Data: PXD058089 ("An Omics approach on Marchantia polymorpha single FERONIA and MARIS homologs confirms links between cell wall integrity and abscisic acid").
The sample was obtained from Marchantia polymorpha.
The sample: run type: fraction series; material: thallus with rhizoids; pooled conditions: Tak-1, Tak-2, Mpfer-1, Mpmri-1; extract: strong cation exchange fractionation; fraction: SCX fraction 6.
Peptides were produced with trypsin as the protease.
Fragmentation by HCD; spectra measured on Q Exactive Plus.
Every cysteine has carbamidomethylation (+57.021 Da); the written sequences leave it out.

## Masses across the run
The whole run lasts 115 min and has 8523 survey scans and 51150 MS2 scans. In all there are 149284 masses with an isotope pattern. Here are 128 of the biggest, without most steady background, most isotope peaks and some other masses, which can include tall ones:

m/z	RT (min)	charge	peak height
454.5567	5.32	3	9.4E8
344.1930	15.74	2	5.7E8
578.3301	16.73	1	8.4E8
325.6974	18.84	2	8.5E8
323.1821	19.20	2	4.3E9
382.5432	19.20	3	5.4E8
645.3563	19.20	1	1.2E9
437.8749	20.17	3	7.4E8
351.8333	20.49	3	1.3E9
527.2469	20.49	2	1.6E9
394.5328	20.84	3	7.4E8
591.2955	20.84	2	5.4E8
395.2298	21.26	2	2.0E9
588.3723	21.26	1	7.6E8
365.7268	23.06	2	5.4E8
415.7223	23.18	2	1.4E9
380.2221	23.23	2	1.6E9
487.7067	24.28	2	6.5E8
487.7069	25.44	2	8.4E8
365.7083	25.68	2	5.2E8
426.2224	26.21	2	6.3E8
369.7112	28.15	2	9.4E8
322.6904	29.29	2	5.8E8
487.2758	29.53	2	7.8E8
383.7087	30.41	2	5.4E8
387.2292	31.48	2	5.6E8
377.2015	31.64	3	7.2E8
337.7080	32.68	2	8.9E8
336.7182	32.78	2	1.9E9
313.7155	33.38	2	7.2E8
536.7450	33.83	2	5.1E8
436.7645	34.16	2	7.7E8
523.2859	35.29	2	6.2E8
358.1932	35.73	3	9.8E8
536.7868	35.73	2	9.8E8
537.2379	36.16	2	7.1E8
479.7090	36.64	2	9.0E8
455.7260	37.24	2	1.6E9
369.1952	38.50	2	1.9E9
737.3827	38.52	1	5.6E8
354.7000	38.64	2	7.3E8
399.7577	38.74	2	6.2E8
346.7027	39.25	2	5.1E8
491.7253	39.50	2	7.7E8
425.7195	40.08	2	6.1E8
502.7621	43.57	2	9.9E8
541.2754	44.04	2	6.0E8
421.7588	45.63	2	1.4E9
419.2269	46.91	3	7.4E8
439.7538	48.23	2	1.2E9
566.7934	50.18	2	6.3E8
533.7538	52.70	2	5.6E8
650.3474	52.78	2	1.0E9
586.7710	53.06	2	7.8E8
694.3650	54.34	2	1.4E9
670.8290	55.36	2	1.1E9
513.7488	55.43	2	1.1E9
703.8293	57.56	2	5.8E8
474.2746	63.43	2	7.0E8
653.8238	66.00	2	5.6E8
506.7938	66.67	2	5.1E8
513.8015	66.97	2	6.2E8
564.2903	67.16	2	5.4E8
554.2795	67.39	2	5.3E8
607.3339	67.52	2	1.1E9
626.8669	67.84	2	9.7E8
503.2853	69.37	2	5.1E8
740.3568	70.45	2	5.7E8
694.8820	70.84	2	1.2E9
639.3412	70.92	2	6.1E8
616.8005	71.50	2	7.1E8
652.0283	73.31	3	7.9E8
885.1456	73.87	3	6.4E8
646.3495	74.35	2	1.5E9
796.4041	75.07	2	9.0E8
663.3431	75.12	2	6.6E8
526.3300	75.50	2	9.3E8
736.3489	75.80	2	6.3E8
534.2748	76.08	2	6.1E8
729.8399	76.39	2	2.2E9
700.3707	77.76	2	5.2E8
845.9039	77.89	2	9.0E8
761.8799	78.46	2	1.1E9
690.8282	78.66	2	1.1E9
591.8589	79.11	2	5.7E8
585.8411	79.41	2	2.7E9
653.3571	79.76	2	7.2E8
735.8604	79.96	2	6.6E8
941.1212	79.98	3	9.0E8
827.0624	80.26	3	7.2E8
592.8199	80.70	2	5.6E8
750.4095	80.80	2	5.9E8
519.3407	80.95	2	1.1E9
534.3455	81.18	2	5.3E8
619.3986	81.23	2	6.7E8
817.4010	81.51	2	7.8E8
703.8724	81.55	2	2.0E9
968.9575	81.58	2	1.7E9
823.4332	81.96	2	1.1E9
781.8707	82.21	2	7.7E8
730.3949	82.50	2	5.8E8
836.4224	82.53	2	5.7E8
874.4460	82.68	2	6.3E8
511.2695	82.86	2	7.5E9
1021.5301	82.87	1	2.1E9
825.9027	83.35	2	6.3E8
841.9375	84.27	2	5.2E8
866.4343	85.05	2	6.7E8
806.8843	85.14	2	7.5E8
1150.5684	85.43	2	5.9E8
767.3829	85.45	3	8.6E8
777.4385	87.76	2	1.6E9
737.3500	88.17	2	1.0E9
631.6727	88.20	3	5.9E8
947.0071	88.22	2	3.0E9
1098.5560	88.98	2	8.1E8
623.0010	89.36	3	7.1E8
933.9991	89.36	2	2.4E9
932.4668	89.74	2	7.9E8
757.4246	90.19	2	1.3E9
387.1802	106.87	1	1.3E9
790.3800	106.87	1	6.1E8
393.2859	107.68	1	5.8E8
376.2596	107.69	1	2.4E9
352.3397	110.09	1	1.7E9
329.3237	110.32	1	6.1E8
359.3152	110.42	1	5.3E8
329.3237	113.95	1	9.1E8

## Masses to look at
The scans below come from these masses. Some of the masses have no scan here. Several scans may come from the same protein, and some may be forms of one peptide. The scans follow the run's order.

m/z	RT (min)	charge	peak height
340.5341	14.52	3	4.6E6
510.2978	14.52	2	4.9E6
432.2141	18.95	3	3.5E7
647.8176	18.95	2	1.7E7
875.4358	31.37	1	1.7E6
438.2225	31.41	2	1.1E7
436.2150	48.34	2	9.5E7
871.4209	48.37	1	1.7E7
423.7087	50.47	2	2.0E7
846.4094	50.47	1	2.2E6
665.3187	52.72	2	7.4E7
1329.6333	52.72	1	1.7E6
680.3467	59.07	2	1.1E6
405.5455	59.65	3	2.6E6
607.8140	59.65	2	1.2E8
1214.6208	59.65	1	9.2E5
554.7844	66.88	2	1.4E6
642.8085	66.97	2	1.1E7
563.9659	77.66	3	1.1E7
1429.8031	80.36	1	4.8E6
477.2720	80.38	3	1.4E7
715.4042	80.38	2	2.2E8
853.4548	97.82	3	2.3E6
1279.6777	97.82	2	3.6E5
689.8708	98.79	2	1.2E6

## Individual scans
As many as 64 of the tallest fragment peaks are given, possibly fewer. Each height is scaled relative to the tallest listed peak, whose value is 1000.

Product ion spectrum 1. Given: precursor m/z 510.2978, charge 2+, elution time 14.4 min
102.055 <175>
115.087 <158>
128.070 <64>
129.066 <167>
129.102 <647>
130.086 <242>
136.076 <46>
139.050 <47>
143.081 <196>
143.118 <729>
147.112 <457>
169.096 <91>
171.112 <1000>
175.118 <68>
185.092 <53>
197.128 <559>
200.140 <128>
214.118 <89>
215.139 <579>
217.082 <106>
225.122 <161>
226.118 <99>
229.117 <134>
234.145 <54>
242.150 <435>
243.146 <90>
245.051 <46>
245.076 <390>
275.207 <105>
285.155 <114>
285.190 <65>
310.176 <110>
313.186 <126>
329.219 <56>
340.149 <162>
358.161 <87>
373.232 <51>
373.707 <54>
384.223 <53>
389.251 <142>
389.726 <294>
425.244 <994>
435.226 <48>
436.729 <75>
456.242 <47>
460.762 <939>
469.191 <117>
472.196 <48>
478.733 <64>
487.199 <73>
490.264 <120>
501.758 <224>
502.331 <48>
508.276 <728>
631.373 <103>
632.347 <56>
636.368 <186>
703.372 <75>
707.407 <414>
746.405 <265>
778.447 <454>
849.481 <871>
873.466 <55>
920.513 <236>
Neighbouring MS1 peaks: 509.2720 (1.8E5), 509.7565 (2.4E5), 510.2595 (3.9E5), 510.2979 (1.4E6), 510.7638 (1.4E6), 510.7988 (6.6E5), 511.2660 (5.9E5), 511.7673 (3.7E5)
Interpreted peaks: {"y1": 147.112, "y2": 310.176, "y4": 508.276, "y5": 636.368, "y6": 707.407, "y7": 778.447, "y7++": 389.726, "y8": 849.481, "y8++": 425.244, "y9": 920.513, "y9++": 460.762, "b2": 171.112, "b3": 242.150, "b4": 313.186, "b5": 384.223, "y1-H2O": 129.102, "y1-NH3": 130.086, "y4-H2O": 490.264, "a2": 143.118, "a4": 285.190, "int(AA-CO)": 115.087, "int(AA)": 143.081, "int(AK)": 200.140, "int(AAA)": 214.118, "int(AAAA)": 285.155, "Y immonium": 136.076}
Likeliest peptide: VAAAAKPTYK
Certainty: secure
Lower-ranked matches: none in contention
Protein: UDP-glucose 4,6-dehydratase (AXG93_4666s1170, A0A176W4M3)

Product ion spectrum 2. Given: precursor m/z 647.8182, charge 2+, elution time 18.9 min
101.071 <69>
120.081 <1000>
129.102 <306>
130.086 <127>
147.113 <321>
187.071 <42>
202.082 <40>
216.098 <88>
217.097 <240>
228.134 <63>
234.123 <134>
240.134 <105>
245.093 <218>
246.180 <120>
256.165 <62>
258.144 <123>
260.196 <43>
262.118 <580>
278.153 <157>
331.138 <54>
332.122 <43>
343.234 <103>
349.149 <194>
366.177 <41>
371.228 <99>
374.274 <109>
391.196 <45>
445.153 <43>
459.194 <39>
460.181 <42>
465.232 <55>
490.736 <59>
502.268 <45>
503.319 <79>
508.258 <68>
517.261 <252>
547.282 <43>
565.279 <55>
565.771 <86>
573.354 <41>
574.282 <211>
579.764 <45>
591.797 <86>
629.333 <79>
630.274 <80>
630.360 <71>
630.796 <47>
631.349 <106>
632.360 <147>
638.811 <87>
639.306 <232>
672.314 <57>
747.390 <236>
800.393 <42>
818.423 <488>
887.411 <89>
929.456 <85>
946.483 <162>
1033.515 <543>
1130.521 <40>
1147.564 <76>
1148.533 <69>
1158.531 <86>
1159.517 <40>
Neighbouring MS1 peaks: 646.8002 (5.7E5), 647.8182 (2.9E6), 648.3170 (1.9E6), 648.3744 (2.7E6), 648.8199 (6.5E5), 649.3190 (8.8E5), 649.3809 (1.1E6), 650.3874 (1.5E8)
Interpreted peaks: {"y1": 147.113, "y2": 246.180, "y3": 374.274, "y4": 503.319, "y5": 632.360, "y6": 747.390, "y7": 818.423, "y8": 946.483, "y9": 1033.515, "y9++": 517.261, "y10": 1147.564, "y10++": 574.282, "b2": 262.118, "b3": 349.149, "y1-H2O": 129.102, "y1-NH3": 130.086, "y8-NH3": 929.456, "y8-NH3++": 465.232, "y9-H2O++": 508.258, "y10-H2O++": 565.279, "y10-NH3++": 565.771, "b2-NH3": 245.093, "b3-H2O": 331.138, "b3-NH3": 332.122, "b4-H2O": 459.194, "b4-NH3": 460.181, "a2": 234.123, "precursor-H2O++": 638.811, "precursor-NH3++": 639.306, "int(AD)": 187.071, "int(NS)": 202.082, "int(SQ)": 216.098, "int(EK-H2O)": 240.134, "int(EK)": 258.144, "int(ADEE)": 445.153, "Q immonium": 101.071, "F immonium": 120.081}
Likeliest peptide: FNSQADEEKVK
Certainty: secure
Lower-ranked matches: none in contention
Protein: UDP-glucose 4,6-dehydratase (AXG93_4666s1170, A0A176W4M3)

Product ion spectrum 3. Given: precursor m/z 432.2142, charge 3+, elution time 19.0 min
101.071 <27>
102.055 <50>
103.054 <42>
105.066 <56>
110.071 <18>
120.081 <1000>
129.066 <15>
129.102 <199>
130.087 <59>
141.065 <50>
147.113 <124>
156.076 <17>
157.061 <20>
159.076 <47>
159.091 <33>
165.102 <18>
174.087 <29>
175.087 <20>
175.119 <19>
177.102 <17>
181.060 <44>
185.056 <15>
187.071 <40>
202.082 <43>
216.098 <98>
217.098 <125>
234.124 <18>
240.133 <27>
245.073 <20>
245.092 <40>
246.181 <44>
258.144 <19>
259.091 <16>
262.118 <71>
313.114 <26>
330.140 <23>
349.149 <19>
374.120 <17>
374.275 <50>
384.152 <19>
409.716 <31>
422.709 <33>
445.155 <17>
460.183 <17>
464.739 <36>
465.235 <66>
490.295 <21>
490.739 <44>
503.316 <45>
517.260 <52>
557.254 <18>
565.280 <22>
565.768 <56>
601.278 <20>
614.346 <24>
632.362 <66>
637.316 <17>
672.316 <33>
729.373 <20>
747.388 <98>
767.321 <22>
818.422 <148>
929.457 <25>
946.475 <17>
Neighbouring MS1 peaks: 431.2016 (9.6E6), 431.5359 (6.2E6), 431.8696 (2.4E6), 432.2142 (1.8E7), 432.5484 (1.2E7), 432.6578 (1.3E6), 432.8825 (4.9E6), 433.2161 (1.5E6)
Same neutral mass as scan 2, in a different charge state and at about the same time. Recurring here: scan 2's y2, y3, y4, y5, y6, y7, y8 and y9++.
Interpreted peaks: {"y1": 147.113, "y2": 246.181, "y3": 374.275, "y4": 503.316, "y5": 632.362, "y6": 747.388, "y7": 818.422, "y7++": 409.716, "y8": 946.475, "y9++": 517.260, "b2": 262.118, "b3": 349.149, "y1-H2O": 129.102, "y1-NH3": 130.087, "y5-H2O": 614.346, "y6-H2O": 729.373, "y8-NH3": 929.457, "y8-H2O++": 464.739, "y8-NH3++": 465.235, "y10-H2O++": 565.280, "b2-NH3": 245.092, "b4-NH3": 460.183, "a2": 234.124, "int(AD-CO)": 159.076, "int(NS-CO)": 174.087, "int(AD)": 187.071, "int(NS)": 202.082, "int(SQ)": 216.098, "int(EK-H2O)": 240.133, "int(EK)": 258.144, "int(EE)": 259.091, "int(NSQ)": 330.140, "int(DEE)": 374.120, "int(ADEE)": 445.155, "Q immonium": 101.071, "E immonium": 102.055, "F immonium": 120.081}
Likeliest peptide: FNSQADEEKVK
Certainty: secure
Lower-ranked matches: none in contention
Protein: UDP-glucose 4,6-dehydratase (AXG93_4666s1170, A0A176W4M3)

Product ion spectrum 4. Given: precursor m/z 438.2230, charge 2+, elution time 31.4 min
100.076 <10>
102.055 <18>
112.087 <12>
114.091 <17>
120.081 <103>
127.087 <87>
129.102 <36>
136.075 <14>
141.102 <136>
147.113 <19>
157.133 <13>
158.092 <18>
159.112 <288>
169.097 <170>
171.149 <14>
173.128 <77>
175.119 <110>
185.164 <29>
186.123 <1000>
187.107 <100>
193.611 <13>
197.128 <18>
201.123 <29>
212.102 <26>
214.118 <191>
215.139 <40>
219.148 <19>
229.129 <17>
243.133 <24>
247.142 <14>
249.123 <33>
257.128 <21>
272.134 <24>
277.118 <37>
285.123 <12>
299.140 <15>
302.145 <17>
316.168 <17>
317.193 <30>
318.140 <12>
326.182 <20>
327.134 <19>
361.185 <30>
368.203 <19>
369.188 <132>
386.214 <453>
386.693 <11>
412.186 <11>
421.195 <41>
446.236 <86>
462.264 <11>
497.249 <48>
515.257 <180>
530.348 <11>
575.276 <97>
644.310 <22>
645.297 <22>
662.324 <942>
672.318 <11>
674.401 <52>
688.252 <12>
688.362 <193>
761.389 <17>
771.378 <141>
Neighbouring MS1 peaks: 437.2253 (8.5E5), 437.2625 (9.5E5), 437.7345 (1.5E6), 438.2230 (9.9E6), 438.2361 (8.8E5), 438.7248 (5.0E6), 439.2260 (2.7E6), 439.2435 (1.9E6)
Interpreted peaks: {"y1": 175.119, "y3": 386.214, "y4": 515.257, "y5": 662.324, "y6": 761.389, "b2": 214.118, "b3": 361.185, "y1-NH3": 158.092, "y2-NH3": 272.134, "y3-H2O": 368.203, "y3-NH3": 369.188, "y4-H2O": 497.249, "y4-H2O++": 249.123, "y5-H2O": 644.310, "y5-NH3": 645.297, "a2": 186.123, "int(PN)": 212.102, "int(VF-CO)": 219.148, "int(VF)": 247.142, "int(FE)": 277.118, "E immonium": 102.055, "R-NH3 immonium": 112.087, "F immonium": 120.081}
Likeliest peptide: NVFEPNR
Certainty: secure
Lower-ranked matches: none in contention
Protein: a variant or close relative of UDP-glucose 4,6-dehydratase (AXG93_4666s1170, A0A176W4M3)

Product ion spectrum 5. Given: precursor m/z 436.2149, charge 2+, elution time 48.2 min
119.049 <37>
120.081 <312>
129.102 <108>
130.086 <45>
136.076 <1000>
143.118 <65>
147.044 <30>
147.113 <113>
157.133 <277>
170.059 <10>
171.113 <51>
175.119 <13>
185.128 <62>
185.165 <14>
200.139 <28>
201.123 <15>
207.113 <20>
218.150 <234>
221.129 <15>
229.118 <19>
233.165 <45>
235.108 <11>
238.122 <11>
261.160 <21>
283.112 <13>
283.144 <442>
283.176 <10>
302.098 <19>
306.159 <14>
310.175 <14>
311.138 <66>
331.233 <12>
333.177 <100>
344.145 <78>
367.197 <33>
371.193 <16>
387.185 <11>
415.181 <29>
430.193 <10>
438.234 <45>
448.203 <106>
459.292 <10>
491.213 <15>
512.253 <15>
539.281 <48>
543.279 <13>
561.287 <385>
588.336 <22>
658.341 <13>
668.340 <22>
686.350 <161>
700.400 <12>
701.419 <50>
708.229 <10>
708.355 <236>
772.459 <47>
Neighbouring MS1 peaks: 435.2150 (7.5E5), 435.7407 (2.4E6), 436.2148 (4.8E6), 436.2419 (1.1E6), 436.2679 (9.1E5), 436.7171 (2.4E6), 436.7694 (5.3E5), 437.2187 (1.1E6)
Interpreted peaks: {"y1": 147.113, "y2": 218.150, "y3": 333.177, "y4": 448.203, "y5": 561.287, "y6": 708.355, "b2": 311.138, "y1-H2O": 129.102, "y1-NH3": 130.086, "y2-H2O": 200.139, "y2-NH3": 201.123, "y4-H2O": 430.193, "y5-H2O": 543.279, "a2": 283.144, "int(LD)": 229.118, "int(FL-CO)": 233.165, "int(FL)": 261.160, "int(DDA)": 302.098, "int(LDD)": 344.145, "int(LDDA)": 415.181, "int(FLDD)": 491.213, "F immonium": 120.081, "Y immonium": 136.076}
Likeliest peptide: YFLDDAK
Certainty: secure
Lower-ranked matches: none in contention
Protein: UDP-glucose 4,6-dehydratase (AXG93_4666s1170, A0A176W4M3)

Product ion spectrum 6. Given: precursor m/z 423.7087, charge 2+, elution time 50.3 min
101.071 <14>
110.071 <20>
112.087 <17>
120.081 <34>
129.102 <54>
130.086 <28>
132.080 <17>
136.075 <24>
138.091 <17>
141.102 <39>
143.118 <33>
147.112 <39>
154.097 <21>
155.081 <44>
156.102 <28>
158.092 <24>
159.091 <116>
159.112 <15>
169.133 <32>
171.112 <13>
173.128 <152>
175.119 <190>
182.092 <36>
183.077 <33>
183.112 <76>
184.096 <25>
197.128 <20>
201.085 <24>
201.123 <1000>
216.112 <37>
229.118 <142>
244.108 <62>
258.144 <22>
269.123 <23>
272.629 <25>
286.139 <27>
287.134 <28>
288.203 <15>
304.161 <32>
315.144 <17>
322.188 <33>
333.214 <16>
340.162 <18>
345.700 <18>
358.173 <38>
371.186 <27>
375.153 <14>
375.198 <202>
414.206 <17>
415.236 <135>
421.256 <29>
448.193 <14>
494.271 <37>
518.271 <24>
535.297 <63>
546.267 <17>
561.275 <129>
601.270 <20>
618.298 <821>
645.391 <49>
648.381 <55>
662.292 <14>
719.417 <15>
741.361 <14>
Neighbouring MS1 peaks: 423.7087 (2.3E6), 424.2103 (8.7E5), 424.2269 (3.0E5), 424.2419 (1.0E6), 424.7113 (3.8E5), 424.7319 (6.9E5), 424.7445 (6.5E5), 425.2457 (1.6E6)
Interpreted peaks: {"y1": 175.119, "y2": 304.161, "y3": 375.198, "y4": 561.275, "y5": 618.298, "b2": 229.118, "b3": 286.139, "y1-NH3": 158.092, "y2-NH3": 287.134, "y3-NH3": 358.173, "y4-NH3++": 272.629, "y5-NH3": 601.270, "a2": 201.123, "a3": 258.144, "int(LG-CO)": 143.118, "int(LG)": 171.112, "int(AE-H2O)": 183.077, "int(AE)": 201.085, "int(GW-CO)": 216.112, "int(GW)": 244.108, "int(GWA)": 315.144, "R-NH3 immonium": 112.087, "W immonium": 159.091}
Likeliest peptide: DLGWAER
Certainty: secure
Lower-ranked matches: none in contention
Protein: UDP-glucose 4,6-dehydratase (AXG93_4666s1170, A0A176W4M3)
Likely also present: QALNVFR (2+), giving y2 322.188, y3 421.256, y4 535.297, y5 648.381, y6 719.417

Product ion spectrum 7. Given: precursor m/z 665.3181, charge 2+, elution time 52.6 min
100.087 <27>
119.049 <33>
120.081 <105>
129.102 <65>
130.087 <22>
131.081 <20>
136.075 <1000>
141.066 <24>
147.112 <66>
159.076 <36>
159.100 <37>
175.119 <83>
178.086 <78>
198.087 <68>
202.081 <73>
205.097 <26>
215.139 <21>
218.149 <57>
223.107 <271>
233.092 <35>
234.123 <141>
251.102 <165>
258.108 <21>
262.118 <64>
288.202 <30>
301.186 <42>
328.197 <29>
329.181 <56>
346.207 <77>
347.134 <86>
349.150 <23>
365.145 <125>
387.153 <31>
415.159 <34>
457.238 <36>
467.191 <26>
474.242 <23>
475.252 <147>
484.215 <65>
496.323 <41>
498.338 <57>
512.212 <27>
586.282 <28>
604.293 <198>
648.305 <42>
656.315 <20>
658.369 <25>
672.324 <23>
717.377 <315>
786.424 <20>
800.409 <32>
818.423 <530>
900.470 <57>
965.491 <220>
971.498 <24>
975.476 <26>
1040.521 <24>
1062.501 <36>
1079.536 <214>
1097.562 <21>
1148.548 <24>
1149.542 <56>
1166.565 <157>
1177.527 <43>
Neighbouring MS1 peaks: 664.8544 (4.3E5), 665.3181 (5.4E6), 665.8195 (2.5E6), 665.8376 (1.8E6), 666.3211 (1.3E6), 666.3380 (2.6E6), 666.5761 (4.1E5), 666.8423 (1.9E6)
Interpreted peaks: {"y1": 147.112, "y2": 218.149, "y3": 346.207, "y4": 475.252, "y5": 604.293, "y6": 717.377, "y7": 818.423, "y8": 965.491, "y9": 1079.536, "y10": 1166.565, "b2": 251.102, "b3": 365.145, "b4": 512.212, "y1-H2O": 129.102, "y1-NH3": 130.087, "y3-H2O": 328.197, "y3-NH3": 329.181, "y4-H2O": 457.238, "y5-H2O": 586.282, "y7-H2O": 800.409, "y8-H2O++": 474.242, "y9-NH3": 1062.501, "y10-H2O": 1148.548, "y10-NH3": 1149.542, "b2-H2O": 233.092, "b3-H2O": 347.134, "a2": 223.107, "a4": 484.215, "precursor-H2O++": 656.315, "int(SN)": 202.081, "int(TL)": 215.139, "int(NF-CO)": 234.123, "int(EQ)": 258.108, "int(NF)": 262.118, "int(SNF)": 349.150, "int(EEQ)": 387.153, "F immonium": 120.081, "Y immonium": 136.075}
Likeliest peptide: YSNFTLEEQAK
Certainty: secure
Lower-ranked matches: none in contention
Protein: UDP-glucose 4,6-dehydratase (AXG93_4666s1170, A0A176W4M3)

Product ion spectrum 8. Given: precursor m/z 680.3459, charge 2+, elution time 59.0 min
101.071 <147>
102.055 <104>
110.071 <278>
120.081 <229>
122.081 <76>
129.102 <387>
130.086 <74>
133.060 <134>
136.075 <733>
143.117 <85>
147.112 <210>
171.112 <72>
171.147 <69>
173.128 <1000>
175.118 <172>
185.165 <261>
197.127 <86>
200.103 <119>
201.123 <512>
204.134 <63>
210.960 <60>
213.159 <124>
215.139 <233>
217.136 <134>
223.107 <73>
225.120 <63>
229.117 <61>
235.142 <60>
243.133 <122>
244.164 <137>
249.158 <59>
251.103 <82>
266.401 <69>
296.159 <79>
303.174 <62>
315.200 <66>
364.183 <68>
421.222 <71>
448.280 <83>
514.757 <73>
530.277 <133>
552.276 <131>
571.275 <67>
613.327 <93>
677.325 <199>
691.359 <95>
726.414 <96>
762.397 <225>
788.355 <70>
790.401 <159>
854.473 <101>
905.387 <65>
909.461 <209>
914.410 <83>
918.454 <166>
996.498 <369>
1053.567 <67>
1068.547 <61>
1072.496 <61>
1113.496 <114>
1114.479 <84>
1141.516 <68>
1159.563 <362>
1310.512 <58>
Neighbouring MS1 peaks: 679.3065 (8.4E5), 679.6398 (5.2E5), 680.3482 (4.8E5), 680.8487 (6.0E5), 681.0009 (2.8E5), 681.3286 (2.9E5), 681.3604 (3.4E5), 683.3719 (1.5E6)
Interpreted peaks: {"y1": 147.112, "y4": 448.280, "y6": 691.359, "y7": 762.397, "y8": 909.461, "y9": 996.498, "y10": 1159.563, "b2": 201.123, "b3": 364.183, "y1-H2O": 129.102, "y1-NH3": 130.086, "y10-H2O++": 571.275, "a2": 173.128, "int(YS-CO)": 223.107, "int(YS)": 251.103, "E immonium": 102.055, "F immonium": 120.081, "Y immonium": 136.075}
Likeliest peptide: TVYSFANETTVK
Certainty: secure
Lower-ranked matches: none in contention
Protein: ABC transporter B family member 20 (AXG93_4542s1500, A0A176W0R0)

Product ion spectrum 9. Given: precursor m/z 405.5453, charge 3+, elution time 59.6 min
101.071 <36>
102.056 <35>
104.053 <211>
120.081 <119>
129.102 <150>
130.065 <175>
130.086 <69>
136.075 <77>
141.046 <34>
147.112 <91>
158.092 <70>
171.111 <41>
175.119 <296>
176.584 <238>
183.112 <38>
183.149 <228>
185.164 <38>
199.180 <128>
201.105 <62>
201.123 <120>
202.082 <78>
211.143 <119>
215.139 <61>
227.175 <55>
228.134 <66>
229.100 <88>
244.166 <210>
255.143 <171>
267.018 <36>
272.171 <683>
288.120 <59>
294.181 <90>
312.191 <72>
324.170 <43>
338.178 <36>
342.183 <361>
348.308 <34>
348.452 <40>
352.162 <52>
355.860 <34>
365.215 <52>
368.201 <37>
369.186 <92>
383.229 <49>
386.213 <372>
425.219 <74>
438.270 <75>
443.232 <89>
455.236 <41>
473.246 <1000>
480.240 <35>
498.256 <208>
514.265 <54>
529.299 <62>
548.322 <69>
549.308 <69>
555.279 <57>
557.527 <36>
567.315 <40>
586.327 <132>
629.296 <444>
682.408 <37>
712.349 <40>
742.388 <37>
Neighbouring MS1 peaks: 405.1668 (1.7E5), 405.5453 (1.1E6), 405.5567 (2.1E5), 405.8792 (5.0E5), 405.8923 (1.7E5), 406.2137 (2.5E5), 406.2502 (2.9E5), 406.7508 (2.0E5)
Interpreted peaks: {"y1": 175.119, "y2": 272.171, "y3": 386.213, "y4": 473.246, "y5": 586.327, "b2": 229.100, "b3": 342.183, "b4": 443.232, "b5": 514.265, "b6": 629.296, "y1-NH3": 158.092, "y2-NH3": 255.143, "y3-H2O": 368.201, "y3-NH3": 369.186, "y4-H2O": 455.236, "b3-H2O": 324.170, "b4-H2O": 425.219, "a2": 201.105, "int(LS-H2O)": 183.112, "int(PI-CO)": 183.149, "int(LS)": 201.123, "int(SN)": 202.082, "int(PI)": 211.143, "int(IT)": 215.139, "int(TAD)": 288.120, "int(PIT-H2O)": 294.181, "int(PIT)": 312.191, "int(PITA)": 383.229, "int(PITAD)": 498.256, "M immonium": 104.053}
Likeliest peptide: MPITADLSNPR
Certainty: secure
Lower-ranked matches: none in contention
Protein: a variant or close relative of UDP-glucose 4,6-dehydratase (AXG93_4666s1170, A0A176W4M3)

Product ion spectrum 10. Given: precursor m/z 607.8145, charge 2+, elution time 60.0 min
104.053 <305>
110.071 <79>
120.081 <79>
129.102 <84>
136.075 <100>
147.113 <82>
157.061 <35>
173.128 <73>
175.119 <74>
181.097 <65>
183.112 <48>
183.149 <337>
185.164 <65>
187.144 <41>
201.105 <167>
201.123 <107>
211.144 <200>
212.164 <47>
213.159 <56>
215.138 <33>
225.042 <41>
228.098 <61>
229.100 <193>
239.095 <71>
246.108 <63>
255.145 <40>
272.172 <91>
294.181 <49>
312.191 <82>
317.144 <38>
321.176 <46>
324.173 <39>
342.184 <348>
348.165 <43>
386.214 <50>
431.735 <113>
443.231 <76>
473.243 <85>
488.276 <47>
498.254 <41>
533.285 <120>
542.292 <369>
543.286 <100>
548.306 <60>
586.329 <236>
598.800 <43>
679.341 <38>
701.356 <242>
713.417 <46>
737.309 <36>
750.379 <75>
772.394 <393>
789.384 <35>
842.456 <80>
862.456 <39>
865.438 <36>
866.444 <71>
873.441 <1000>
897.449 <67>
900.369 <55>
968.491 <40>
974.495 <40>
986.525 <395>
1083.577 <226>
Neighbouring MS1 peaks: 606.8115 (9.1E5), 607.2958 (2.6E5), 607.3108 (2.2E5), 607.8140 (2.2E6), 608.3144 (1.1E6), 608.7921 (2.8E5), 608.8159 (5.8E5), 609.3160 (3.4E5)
Same neutral mass as scan 9, in a different charge state and at about the same time. Shared peaks include scan 9's b2, b3, b4, y1, y2, y3, y4 and y5.
Interpreted peaks: {"y1": 175.119, "y2": 272.172, "y3": 386.214, "y4": 473.243, "y5": 586.329, "y6": 701.356, "y7": 772.394, "y8": 873.441, "y9": 986.525, "y10": 1083.577, "y10++": 542.292, "b2": 229.100, "b3": 342.184, "b4": 443.231, "y2-NH3": 255.145, "y10-H2O++": 533.285, "b3-H2O": 324.173, "a2": 201.105, "int(LS-CO)": 173.128, "int(LS-H2O)": 183.112, "int(PI-CO)": 183.149, "int(IT-CO)": 187.144, "int(LS)": 201.123, "int(PI)": 211.144, "int(IT)": 215.138, "int(PIT-H2O)": 294.181, "int(PIT)": 312.191, "int(PITAD)": 498.254, "M immonium": 104.053}
Likeliest peptide: MPITADLSNPR
Certainty: secure
Lower-ranked matches: none in contention
Protein: a variant or close relative of UDP-glucose 4,6-dehydratase (AXG93_4666s1170, A0A176W4M3)

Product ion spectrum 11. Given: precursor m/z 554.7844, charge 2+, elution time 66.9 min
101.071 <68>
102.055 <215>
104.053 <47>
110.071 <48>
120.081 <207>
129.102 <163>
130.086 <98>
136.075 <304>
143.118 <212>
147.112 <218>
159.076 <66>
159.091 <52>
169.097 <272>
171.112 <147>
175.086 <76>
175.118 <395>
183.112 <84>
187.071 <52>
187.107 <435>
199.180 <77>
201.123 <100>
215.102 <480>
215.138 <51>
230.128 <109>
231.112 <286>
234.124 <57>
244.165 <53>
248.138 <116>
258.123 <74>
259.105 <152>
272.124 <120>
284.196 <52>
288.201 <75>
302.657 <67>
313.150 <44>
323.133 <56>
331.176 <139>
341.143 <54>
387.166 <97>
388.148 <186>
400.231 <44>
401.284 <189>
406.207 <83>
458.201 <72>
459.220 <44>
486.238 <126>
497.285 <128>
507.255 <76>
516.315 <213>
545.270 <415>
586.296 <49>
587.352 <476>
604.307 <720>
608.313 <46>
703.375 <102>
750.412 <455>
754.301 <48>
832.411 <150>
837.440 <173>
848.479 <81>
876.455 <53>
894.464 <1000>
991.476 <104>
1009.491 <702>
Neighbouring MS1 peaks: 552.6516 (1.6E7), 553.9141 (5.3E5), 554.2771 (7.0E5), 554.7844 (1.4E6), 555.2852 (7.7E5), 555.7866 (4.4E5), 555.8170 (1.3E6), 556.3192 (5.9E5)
Interpreted peaks: {"y1": 175.118, "y2": 288.201, "y3": 401.284, "y4": 516.315, "y5": 587.352, "y6": 750.412, "y7": 837.440, "y8": 894.464, "y9": 1009.491, "b2": 215.102, "b3": 272.124, "y8-H2O": 876.455, "y9-H2O": 991.476, "b4-H2O": 341.143, "a2": 187.107, "int(AD-CO)": 159.076, "int(AD)": 187.071, "Y immonium": 136.075}
Likeliest peptide: VDGSYADLIR
Certainty: secure
Lower-ranked matches: none in contention
Protein: ABC transporter B family member 20 (AXG93_4542s1500, A0A176W0R0)

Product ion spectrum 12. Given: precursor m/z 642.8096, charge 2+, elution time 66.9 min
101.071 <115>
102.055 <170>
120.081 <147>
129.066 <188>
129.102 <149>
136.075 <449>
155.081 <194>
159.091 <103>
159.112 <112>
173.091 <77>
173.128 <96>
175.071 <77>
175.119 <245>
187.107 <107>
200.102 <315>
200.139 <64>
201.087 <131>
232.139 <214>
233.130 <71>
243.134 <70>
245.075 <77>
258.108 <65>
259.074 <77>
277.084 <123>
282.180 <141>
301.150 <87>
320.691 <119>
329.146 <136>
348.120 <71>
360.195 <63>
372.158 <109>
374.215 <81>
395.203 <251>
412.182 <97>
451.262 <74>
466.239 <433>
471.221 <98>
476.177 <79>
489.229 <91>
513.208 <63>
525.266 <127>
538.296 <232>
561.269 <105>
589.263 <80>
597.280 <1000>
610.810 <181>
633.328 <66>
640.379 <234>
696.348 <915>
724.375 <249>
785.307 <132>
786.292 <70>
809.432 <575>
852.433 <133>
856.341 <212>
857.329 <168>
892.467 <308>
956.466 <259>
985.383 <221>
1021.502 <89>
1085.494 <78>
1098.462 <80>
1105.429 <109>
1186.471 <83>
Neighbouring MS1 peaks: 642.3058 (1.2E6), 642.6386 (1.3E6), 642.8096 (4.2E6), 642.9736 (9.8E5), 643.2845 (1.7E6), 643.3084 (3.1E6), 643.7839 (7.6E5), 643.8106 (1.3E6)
Interpreted peaks: {"y1": 175.119, "y2": 232.139, "y3": 395.203, "y4": 466.239, "y5": 597.280, "y6": 696.348, "y7": 809.432, "y8": 956.466, "b2": 129.066, "b3": 200.102, "b4": 329.146, "b5": 476.177, "b6": 589.263, "y8-CH4SO": 892.467, "b5-CH4SO": 412.182, "b6-CH4SO": 525.266, "a2": 101.071, "a4": 301.150, "a6": 561.269, "precursor-CH4SO++": 610.810, "int(AE-CO)": 173.091, "int(AE)": 201.087, "int(GAE)": 258.108, "int(EM[+15.9949]-H2O)": 259.074, "int(EM[+15.9949])": 277.084, "int(AEM[+15.9949])": 348.120, "int(M[+15.9949]LV)": 360.195, "E immonium": 102.055, "Y immonium": 136.075}
Likeliest peptide: AGAEM[+15.9949]LVMAYGR
Certainty: secure
Lower-ranked matches: none in contention
Protein: UDP-glucose 4,6-dehydratase (AXG93_4666s1170, A0A176W4M3)

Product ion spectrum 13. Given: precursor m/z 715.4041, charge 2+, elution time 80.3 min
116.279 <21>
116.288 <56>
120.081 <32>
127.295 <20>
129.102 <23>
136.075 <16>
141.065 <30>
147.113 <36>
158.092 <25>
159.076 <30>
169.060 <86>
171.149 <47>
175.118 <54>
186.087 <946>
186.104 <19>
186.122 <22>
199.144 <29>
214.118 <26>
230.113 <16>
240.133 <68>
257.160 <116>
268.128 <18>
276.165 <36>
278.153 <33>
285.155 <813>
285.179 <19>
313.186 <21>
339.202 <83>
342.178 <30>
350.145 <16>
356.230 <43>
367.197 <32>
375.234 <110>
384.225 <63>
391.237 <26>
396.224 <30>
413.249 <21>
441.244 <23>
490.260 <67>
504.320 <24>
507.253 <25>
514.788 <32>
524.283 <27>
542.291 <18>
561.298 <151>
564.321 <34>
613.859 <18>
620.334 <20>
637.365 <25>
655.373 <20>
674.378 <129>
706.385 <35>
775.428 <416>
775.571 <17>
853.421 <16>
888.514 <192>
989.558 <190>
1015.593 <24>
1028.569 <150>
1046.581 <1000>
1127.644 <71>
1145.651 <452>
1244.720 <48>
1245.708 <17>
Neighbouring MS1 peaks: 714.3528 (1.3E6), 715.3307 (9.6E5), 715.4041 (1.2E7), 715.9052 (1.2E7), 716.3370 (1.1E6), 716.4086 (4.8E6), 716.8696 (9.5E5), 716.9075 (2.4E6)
Interpreted peaks: {"y1": 175.118, "y2": 276.165, "y3": 375.234, "y4": 490.260, "y5": 561.298, "y6": 674.378, "y7": 775.428, "y8": 888.514, "y9": 989.558, "y10": 1046.581, "y11": 1145.651, "y12": 1244.720, "b2": 186.087, "b3": 285.155, "b4": 384.225, "b5": 441.244, "b6": 542.291, "b7": 655.373, "y10-H2O": 1028.569, "y10-H2O++": 514.788, "y11-H2O": 1127.644, "y11-H2O++": 564.321, "y12-H2O++": 613.859, "b2-NH3": 169.060, "b3-NH3": 268.128, "b4-NH3": 367.197, "b6-H2O": 524.283, "b7-H2O": 637.365, "a2": 158.092, "a3": 257.160, "a4": 356.230, "a5": 413.249, "int(GT-H2O)": 141.065, "int(GT)": 159.076, "int(VV-CO)": 171.149, "int(NV-CO)": 186.122, "int(VV)": 199.144, "int(NV)": 214.118, "int(NVV)": 313.186}
Likeliest peptide: ANVVGTLTLADVTR
Certainty: secure
Lower-ranked matches: none in contention
Protein: UDP-glucose 4,6-dehydratase (AXG93_4666s1170, A0A176W4M3)

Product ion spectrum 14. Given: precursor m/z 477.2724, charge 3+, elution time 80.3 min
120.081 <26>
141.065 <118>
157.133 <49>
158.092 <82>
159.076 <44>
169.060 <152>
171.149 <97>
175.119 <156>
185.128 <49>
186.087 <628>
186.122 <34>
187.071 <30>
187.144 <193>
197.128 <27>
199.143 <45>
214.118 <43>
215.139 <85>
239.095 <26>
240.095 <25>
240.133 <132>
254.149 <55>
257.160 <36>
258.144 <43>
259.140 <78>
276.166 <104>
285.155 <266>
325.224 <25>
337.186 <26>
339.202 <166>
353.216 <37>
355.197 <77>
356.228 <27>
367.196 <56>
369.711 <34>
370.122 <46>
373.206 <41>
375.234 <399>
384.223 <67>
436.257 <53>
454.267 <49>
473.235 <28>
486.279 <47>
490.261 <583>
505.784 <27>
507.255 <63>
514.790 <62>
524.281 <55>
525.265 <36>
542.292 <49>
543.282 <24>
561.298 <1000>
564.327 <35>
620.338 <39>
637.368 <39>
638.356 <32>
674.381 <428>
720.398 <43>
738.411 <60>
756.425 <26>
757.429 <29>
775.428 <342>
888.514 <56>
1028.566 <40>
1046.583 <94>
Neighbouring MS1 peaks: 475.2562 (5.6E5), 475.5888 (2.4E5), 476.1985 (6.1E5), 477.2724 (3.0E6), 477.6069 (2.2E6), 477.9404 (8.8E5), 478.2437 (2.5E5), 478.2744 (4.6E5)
Same neutral mass as scan 13, at another charge and at about the same time. Shared peaks include scan 13's y2, y3, y4, y5, y6, y7, y8 and y10.
Interpreted peaks: {"y1": 175.119, "y2": 276.166, "y3": 375.234, "y4": 490.261, "y5": 561.298, "y6": 674.381, "y7": 775.428, "y8": 888.514, "y10": 1046.583, "b2": 186.087, "b3": 285.155, "b4": 384.223, "b6": 542.292, "b8": 756.425, "y2-NH3": 259.140, "y4-NH3": 473.235, "y5-H2O": 543.282, "y9-H2O++": 486.279, "y10-H2O": 1028.566, "y10-H2O++": 514.790, "y11-H2O++": 564.327, "b2-NH3": 169.060, "b4-NH3": 367.196, "b6-H2O": 524.281, "b6-NH3": 525.265, "b7-H2O": 637.368, "b7-NH3": 638.356, "b8-H2O": 738.411, "a2": 158.092, "a3": 257.160, "a4": 356.228, "int(GT-H2O)": 141.065, "int(LA-CO)": 157.133, "int(GT)": 159.076, "int(VV-CO)": 171.149, "int(LA)": 185.128, "int(NV-CO)": 186.122, "int(AD)": 187.071, "int(TL-CO)": 187.144, "int(TL-H2O)": 197.128, "int(VV)": 199.143, "int(NV)": 214.118, "int(TL)": 215.139, "int(VGT-H2O)": 240.133, "int(VGT)": 258.144, "int(GTLT)": 373.206}
Likeliest peptide: ANVVGTLTLADVTR
Certainty: secure
Lower-ranked matches: none in contention
Protein: UDP-glucose 4,6-dehydratase (AXG93_4666s1170, A0A176W4M3)

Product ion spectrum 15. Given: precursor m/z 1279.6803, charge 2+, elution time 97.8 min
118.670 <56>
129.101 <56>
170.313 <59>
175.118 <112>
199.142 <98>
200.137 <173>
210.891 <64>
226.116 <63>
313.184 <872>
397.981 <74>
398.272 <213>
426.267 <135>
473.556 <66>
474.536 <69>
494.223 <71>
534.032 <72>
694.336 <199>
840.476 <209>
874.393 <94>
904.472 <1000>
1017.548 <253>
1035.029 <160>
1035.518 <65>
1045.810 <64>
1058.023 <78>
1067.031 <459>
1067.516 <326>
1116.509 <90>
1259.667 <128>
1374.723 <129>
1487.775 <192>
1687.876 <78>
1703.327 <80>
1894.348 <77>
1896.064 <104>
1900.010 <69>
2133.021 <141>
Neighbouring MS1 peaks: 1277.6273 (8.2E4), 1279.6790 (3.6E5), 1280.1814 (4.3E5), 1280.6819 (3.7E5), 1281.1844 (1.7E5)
Interpreted peaks: {"y4": 494.223, "y6": 694.336, "y8": 904.472, "y9": 1017.548, "y11": 1259.667, "y13": 1487.775, "y19++": 1067.031, "b2": 199.142, "b3": 313.184, "b4": 426.267, "y1-H2O": 129.101, "y2-H2O": 200.137, "y8-CH4SO": 840.476, "y19-CH4SO++": 1035.029, "y19-H2O++": 1058.023, "a4": 398.272}
Likeliest peptide: VVNIPNSM[+15.9949]TVLDELLPISIEM[+15.9949]AK
Certainty: probable
Lower-ranked matches: none in contention
Protein: UDP-glucose 4,6-dehydratase (AXG93_4666s1170, A0A176W4M3)

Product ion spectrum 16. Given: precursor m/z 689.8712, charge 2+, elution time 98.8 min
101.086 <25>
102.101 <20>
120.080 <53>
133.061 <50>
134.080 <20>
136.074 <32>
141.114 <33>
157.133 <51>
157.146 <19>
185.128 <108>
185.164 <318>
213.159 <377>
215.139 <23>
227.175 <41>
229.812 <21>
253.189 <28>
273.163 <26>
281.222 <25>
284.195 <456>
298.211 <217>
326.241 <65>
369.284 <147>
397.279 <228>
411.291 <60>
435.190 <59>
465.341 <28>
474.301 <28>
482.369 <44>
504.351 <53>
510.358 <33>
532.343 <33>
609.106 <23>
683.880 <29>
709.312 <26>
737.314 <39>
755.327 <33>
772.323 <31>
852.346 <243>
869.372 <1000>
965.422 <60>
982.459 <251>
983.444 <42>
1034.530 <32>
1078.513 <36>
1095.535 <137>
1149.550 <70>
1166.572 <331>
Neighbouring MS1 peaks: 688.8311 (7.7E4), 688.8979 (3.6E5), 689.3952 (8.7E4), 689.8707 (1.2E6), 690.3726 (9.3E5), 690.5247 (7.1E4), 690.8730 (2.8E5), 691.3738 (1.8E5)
Interpreted peaks: {"y1": 133.061, "y6": 772.323, "y7": 869.372, "y8": 982.459, "y9": 1095.535, "y10": 1166.572, "b2": 213.159, "b3": 284.195, "b4": 397.279, "b5": 510.358, "y7-NH3": 852.346, "y8-NH3": 965.422, "y9-NH3": 1078.513, "y10-NH3": 1149.550, "a2": 185.164, "a4": 369.284, "a5": 482.369, "int(LA-CO)": 157.133, "int(LA)": 185.128, "int(LL)": 227.175, "int(LAL)": 298.211, "int(PFLNNE[+21.9819])": 737.314, "F immonium": 120.080}
Likeliest peptide: VLALLPFLNNEN + a sodium ion in place of a proton (+21.982 Da) (site open)
Certainty: probable
Lower-ranked matches: none in contention
Protein: Small ribosomal subunit protein bS18c (rps18, P06375)

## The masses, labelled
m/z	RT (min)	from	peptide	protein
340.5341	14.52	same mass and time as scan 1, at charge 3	VAAAAKPTYK	UDP-glucose 4,6-dehydratase (A0A176W4M3)
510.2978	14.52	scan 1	VAAAAKPTYK	UDP-glucose 4,6-dehydratase (A0A176W4M3)
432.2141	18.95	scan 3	FNSQADEEKVK	UDP-glucose 4,6-dehydratase (A0A176W4M3)
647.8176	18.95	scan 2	FNSQADEEKVK	UDP-glucose 4,6-dehydratase (A0A176W4M3)
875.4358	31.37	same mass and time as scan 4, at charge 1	NVFEPNR	a variant or close relative of UDP-glucose 4,6-dehydratase (A0A176W4M3)
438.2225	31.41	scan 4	NVFEPNR	a variant or close relative of UDP-glucose 4,6-dehydratase (A0A176W4M3)
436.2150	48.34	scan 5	YFLDDAK	UDP-glucose 4,6-dehydratase (A0A176W4M3)
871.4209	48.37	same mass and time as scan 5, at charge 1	YFLDDAK	UDP-glucose 4,6-dehydratase (A0A176W4M3)
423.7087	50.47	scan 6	DLGWAER	UDP-glucose 4,6-dehydratase (A0A176W4M3)
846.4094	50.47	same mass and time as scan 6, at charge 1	DLGWAER	UDP-glucose 4,6-dehydratase (A0A176W4M3)
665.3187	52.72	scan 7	YSNFTLEEQAK	UDP-glucose 4,6-dehydratase (A0A176W4M3)
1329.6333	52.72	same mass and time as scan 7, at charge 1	YSNFTLEEQAK	UDP-glucose 4,6-dehydratase (A0A176W4M3)
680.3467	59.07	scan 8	TVYSFANETTVK	ABC transporter B family member 20 (A0A176W0R0)
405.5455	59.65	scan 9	MPITADLSNPR	a variant or close relative of UDP-glucose 4,6-dehydratase (A0A176W4M3)
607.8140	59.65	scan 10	MPITADLSNPR	a variant or close relative of UDP-glucose 4,6-dehydratase (A0A176W4M3)
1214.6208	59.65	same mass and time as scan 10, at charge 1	MPITADLSNPR	a variant or close relative of UDP-glucose 4,6-dehydratase (A0A176W4M3)
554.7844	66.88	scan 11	VDGSYADLIR	ABC transporter B family member 20 (A0A176W0R0)
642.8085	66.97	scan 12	AGAEM[+15.9949]LVMAYGR	UDP-glucose 4,6-dehydratase (A0A176W4M3)
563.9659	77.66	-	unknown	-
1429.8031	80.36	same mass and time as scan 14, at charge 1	ANVVGTLTLADVTR	UDP-glucose 4,6-dehydratase (A0A176W4M3)
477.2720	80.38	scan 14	ANVVGTLTLADVTR	UDP-glucose 4,6-dehydratase (A0A176W4M3)
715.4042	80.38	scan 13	ANVVGTLTLADVTR	UDP-glucose 4,6-dehydratase (A0A176W4M3)
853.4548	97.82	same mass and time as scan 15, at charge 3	VVNIPNSM[+15.9949]TVLDELLPISIEM[+15.9949]AK	UDP-glucose 4,6-dehydratase (A0A176W4M3)
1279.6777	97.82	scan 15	VVNIPNSM[+15.9949]TVLDELLPISIEM[+15.9949]AK	UDP-glucose 4,6-dehydratase (A0A176W4M3)
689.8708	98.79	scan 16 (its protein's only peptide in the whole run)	VLALLPFLNNEN and a sodium ion in place of a proton (+21.982 Da), position not fixed by the fragments	rps18 (rests on one peptide)

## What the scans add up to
- Scans 1, 2, 3, 4, 5, 6, 7, 9, 10, 12, 13, 14 and 15: 10 peptides of UDP-glucose 4,6-dehydratase (AXG93_4666s1170, A0A176W4M3) or of its close relatives.
- Scans 8 and 11: 2 peptides of ABC transporter B family member 20 (AXG93_4542s1500, A0A176W0R0). These scans cover residues 280-291 and 634-643 of its 1451 residues.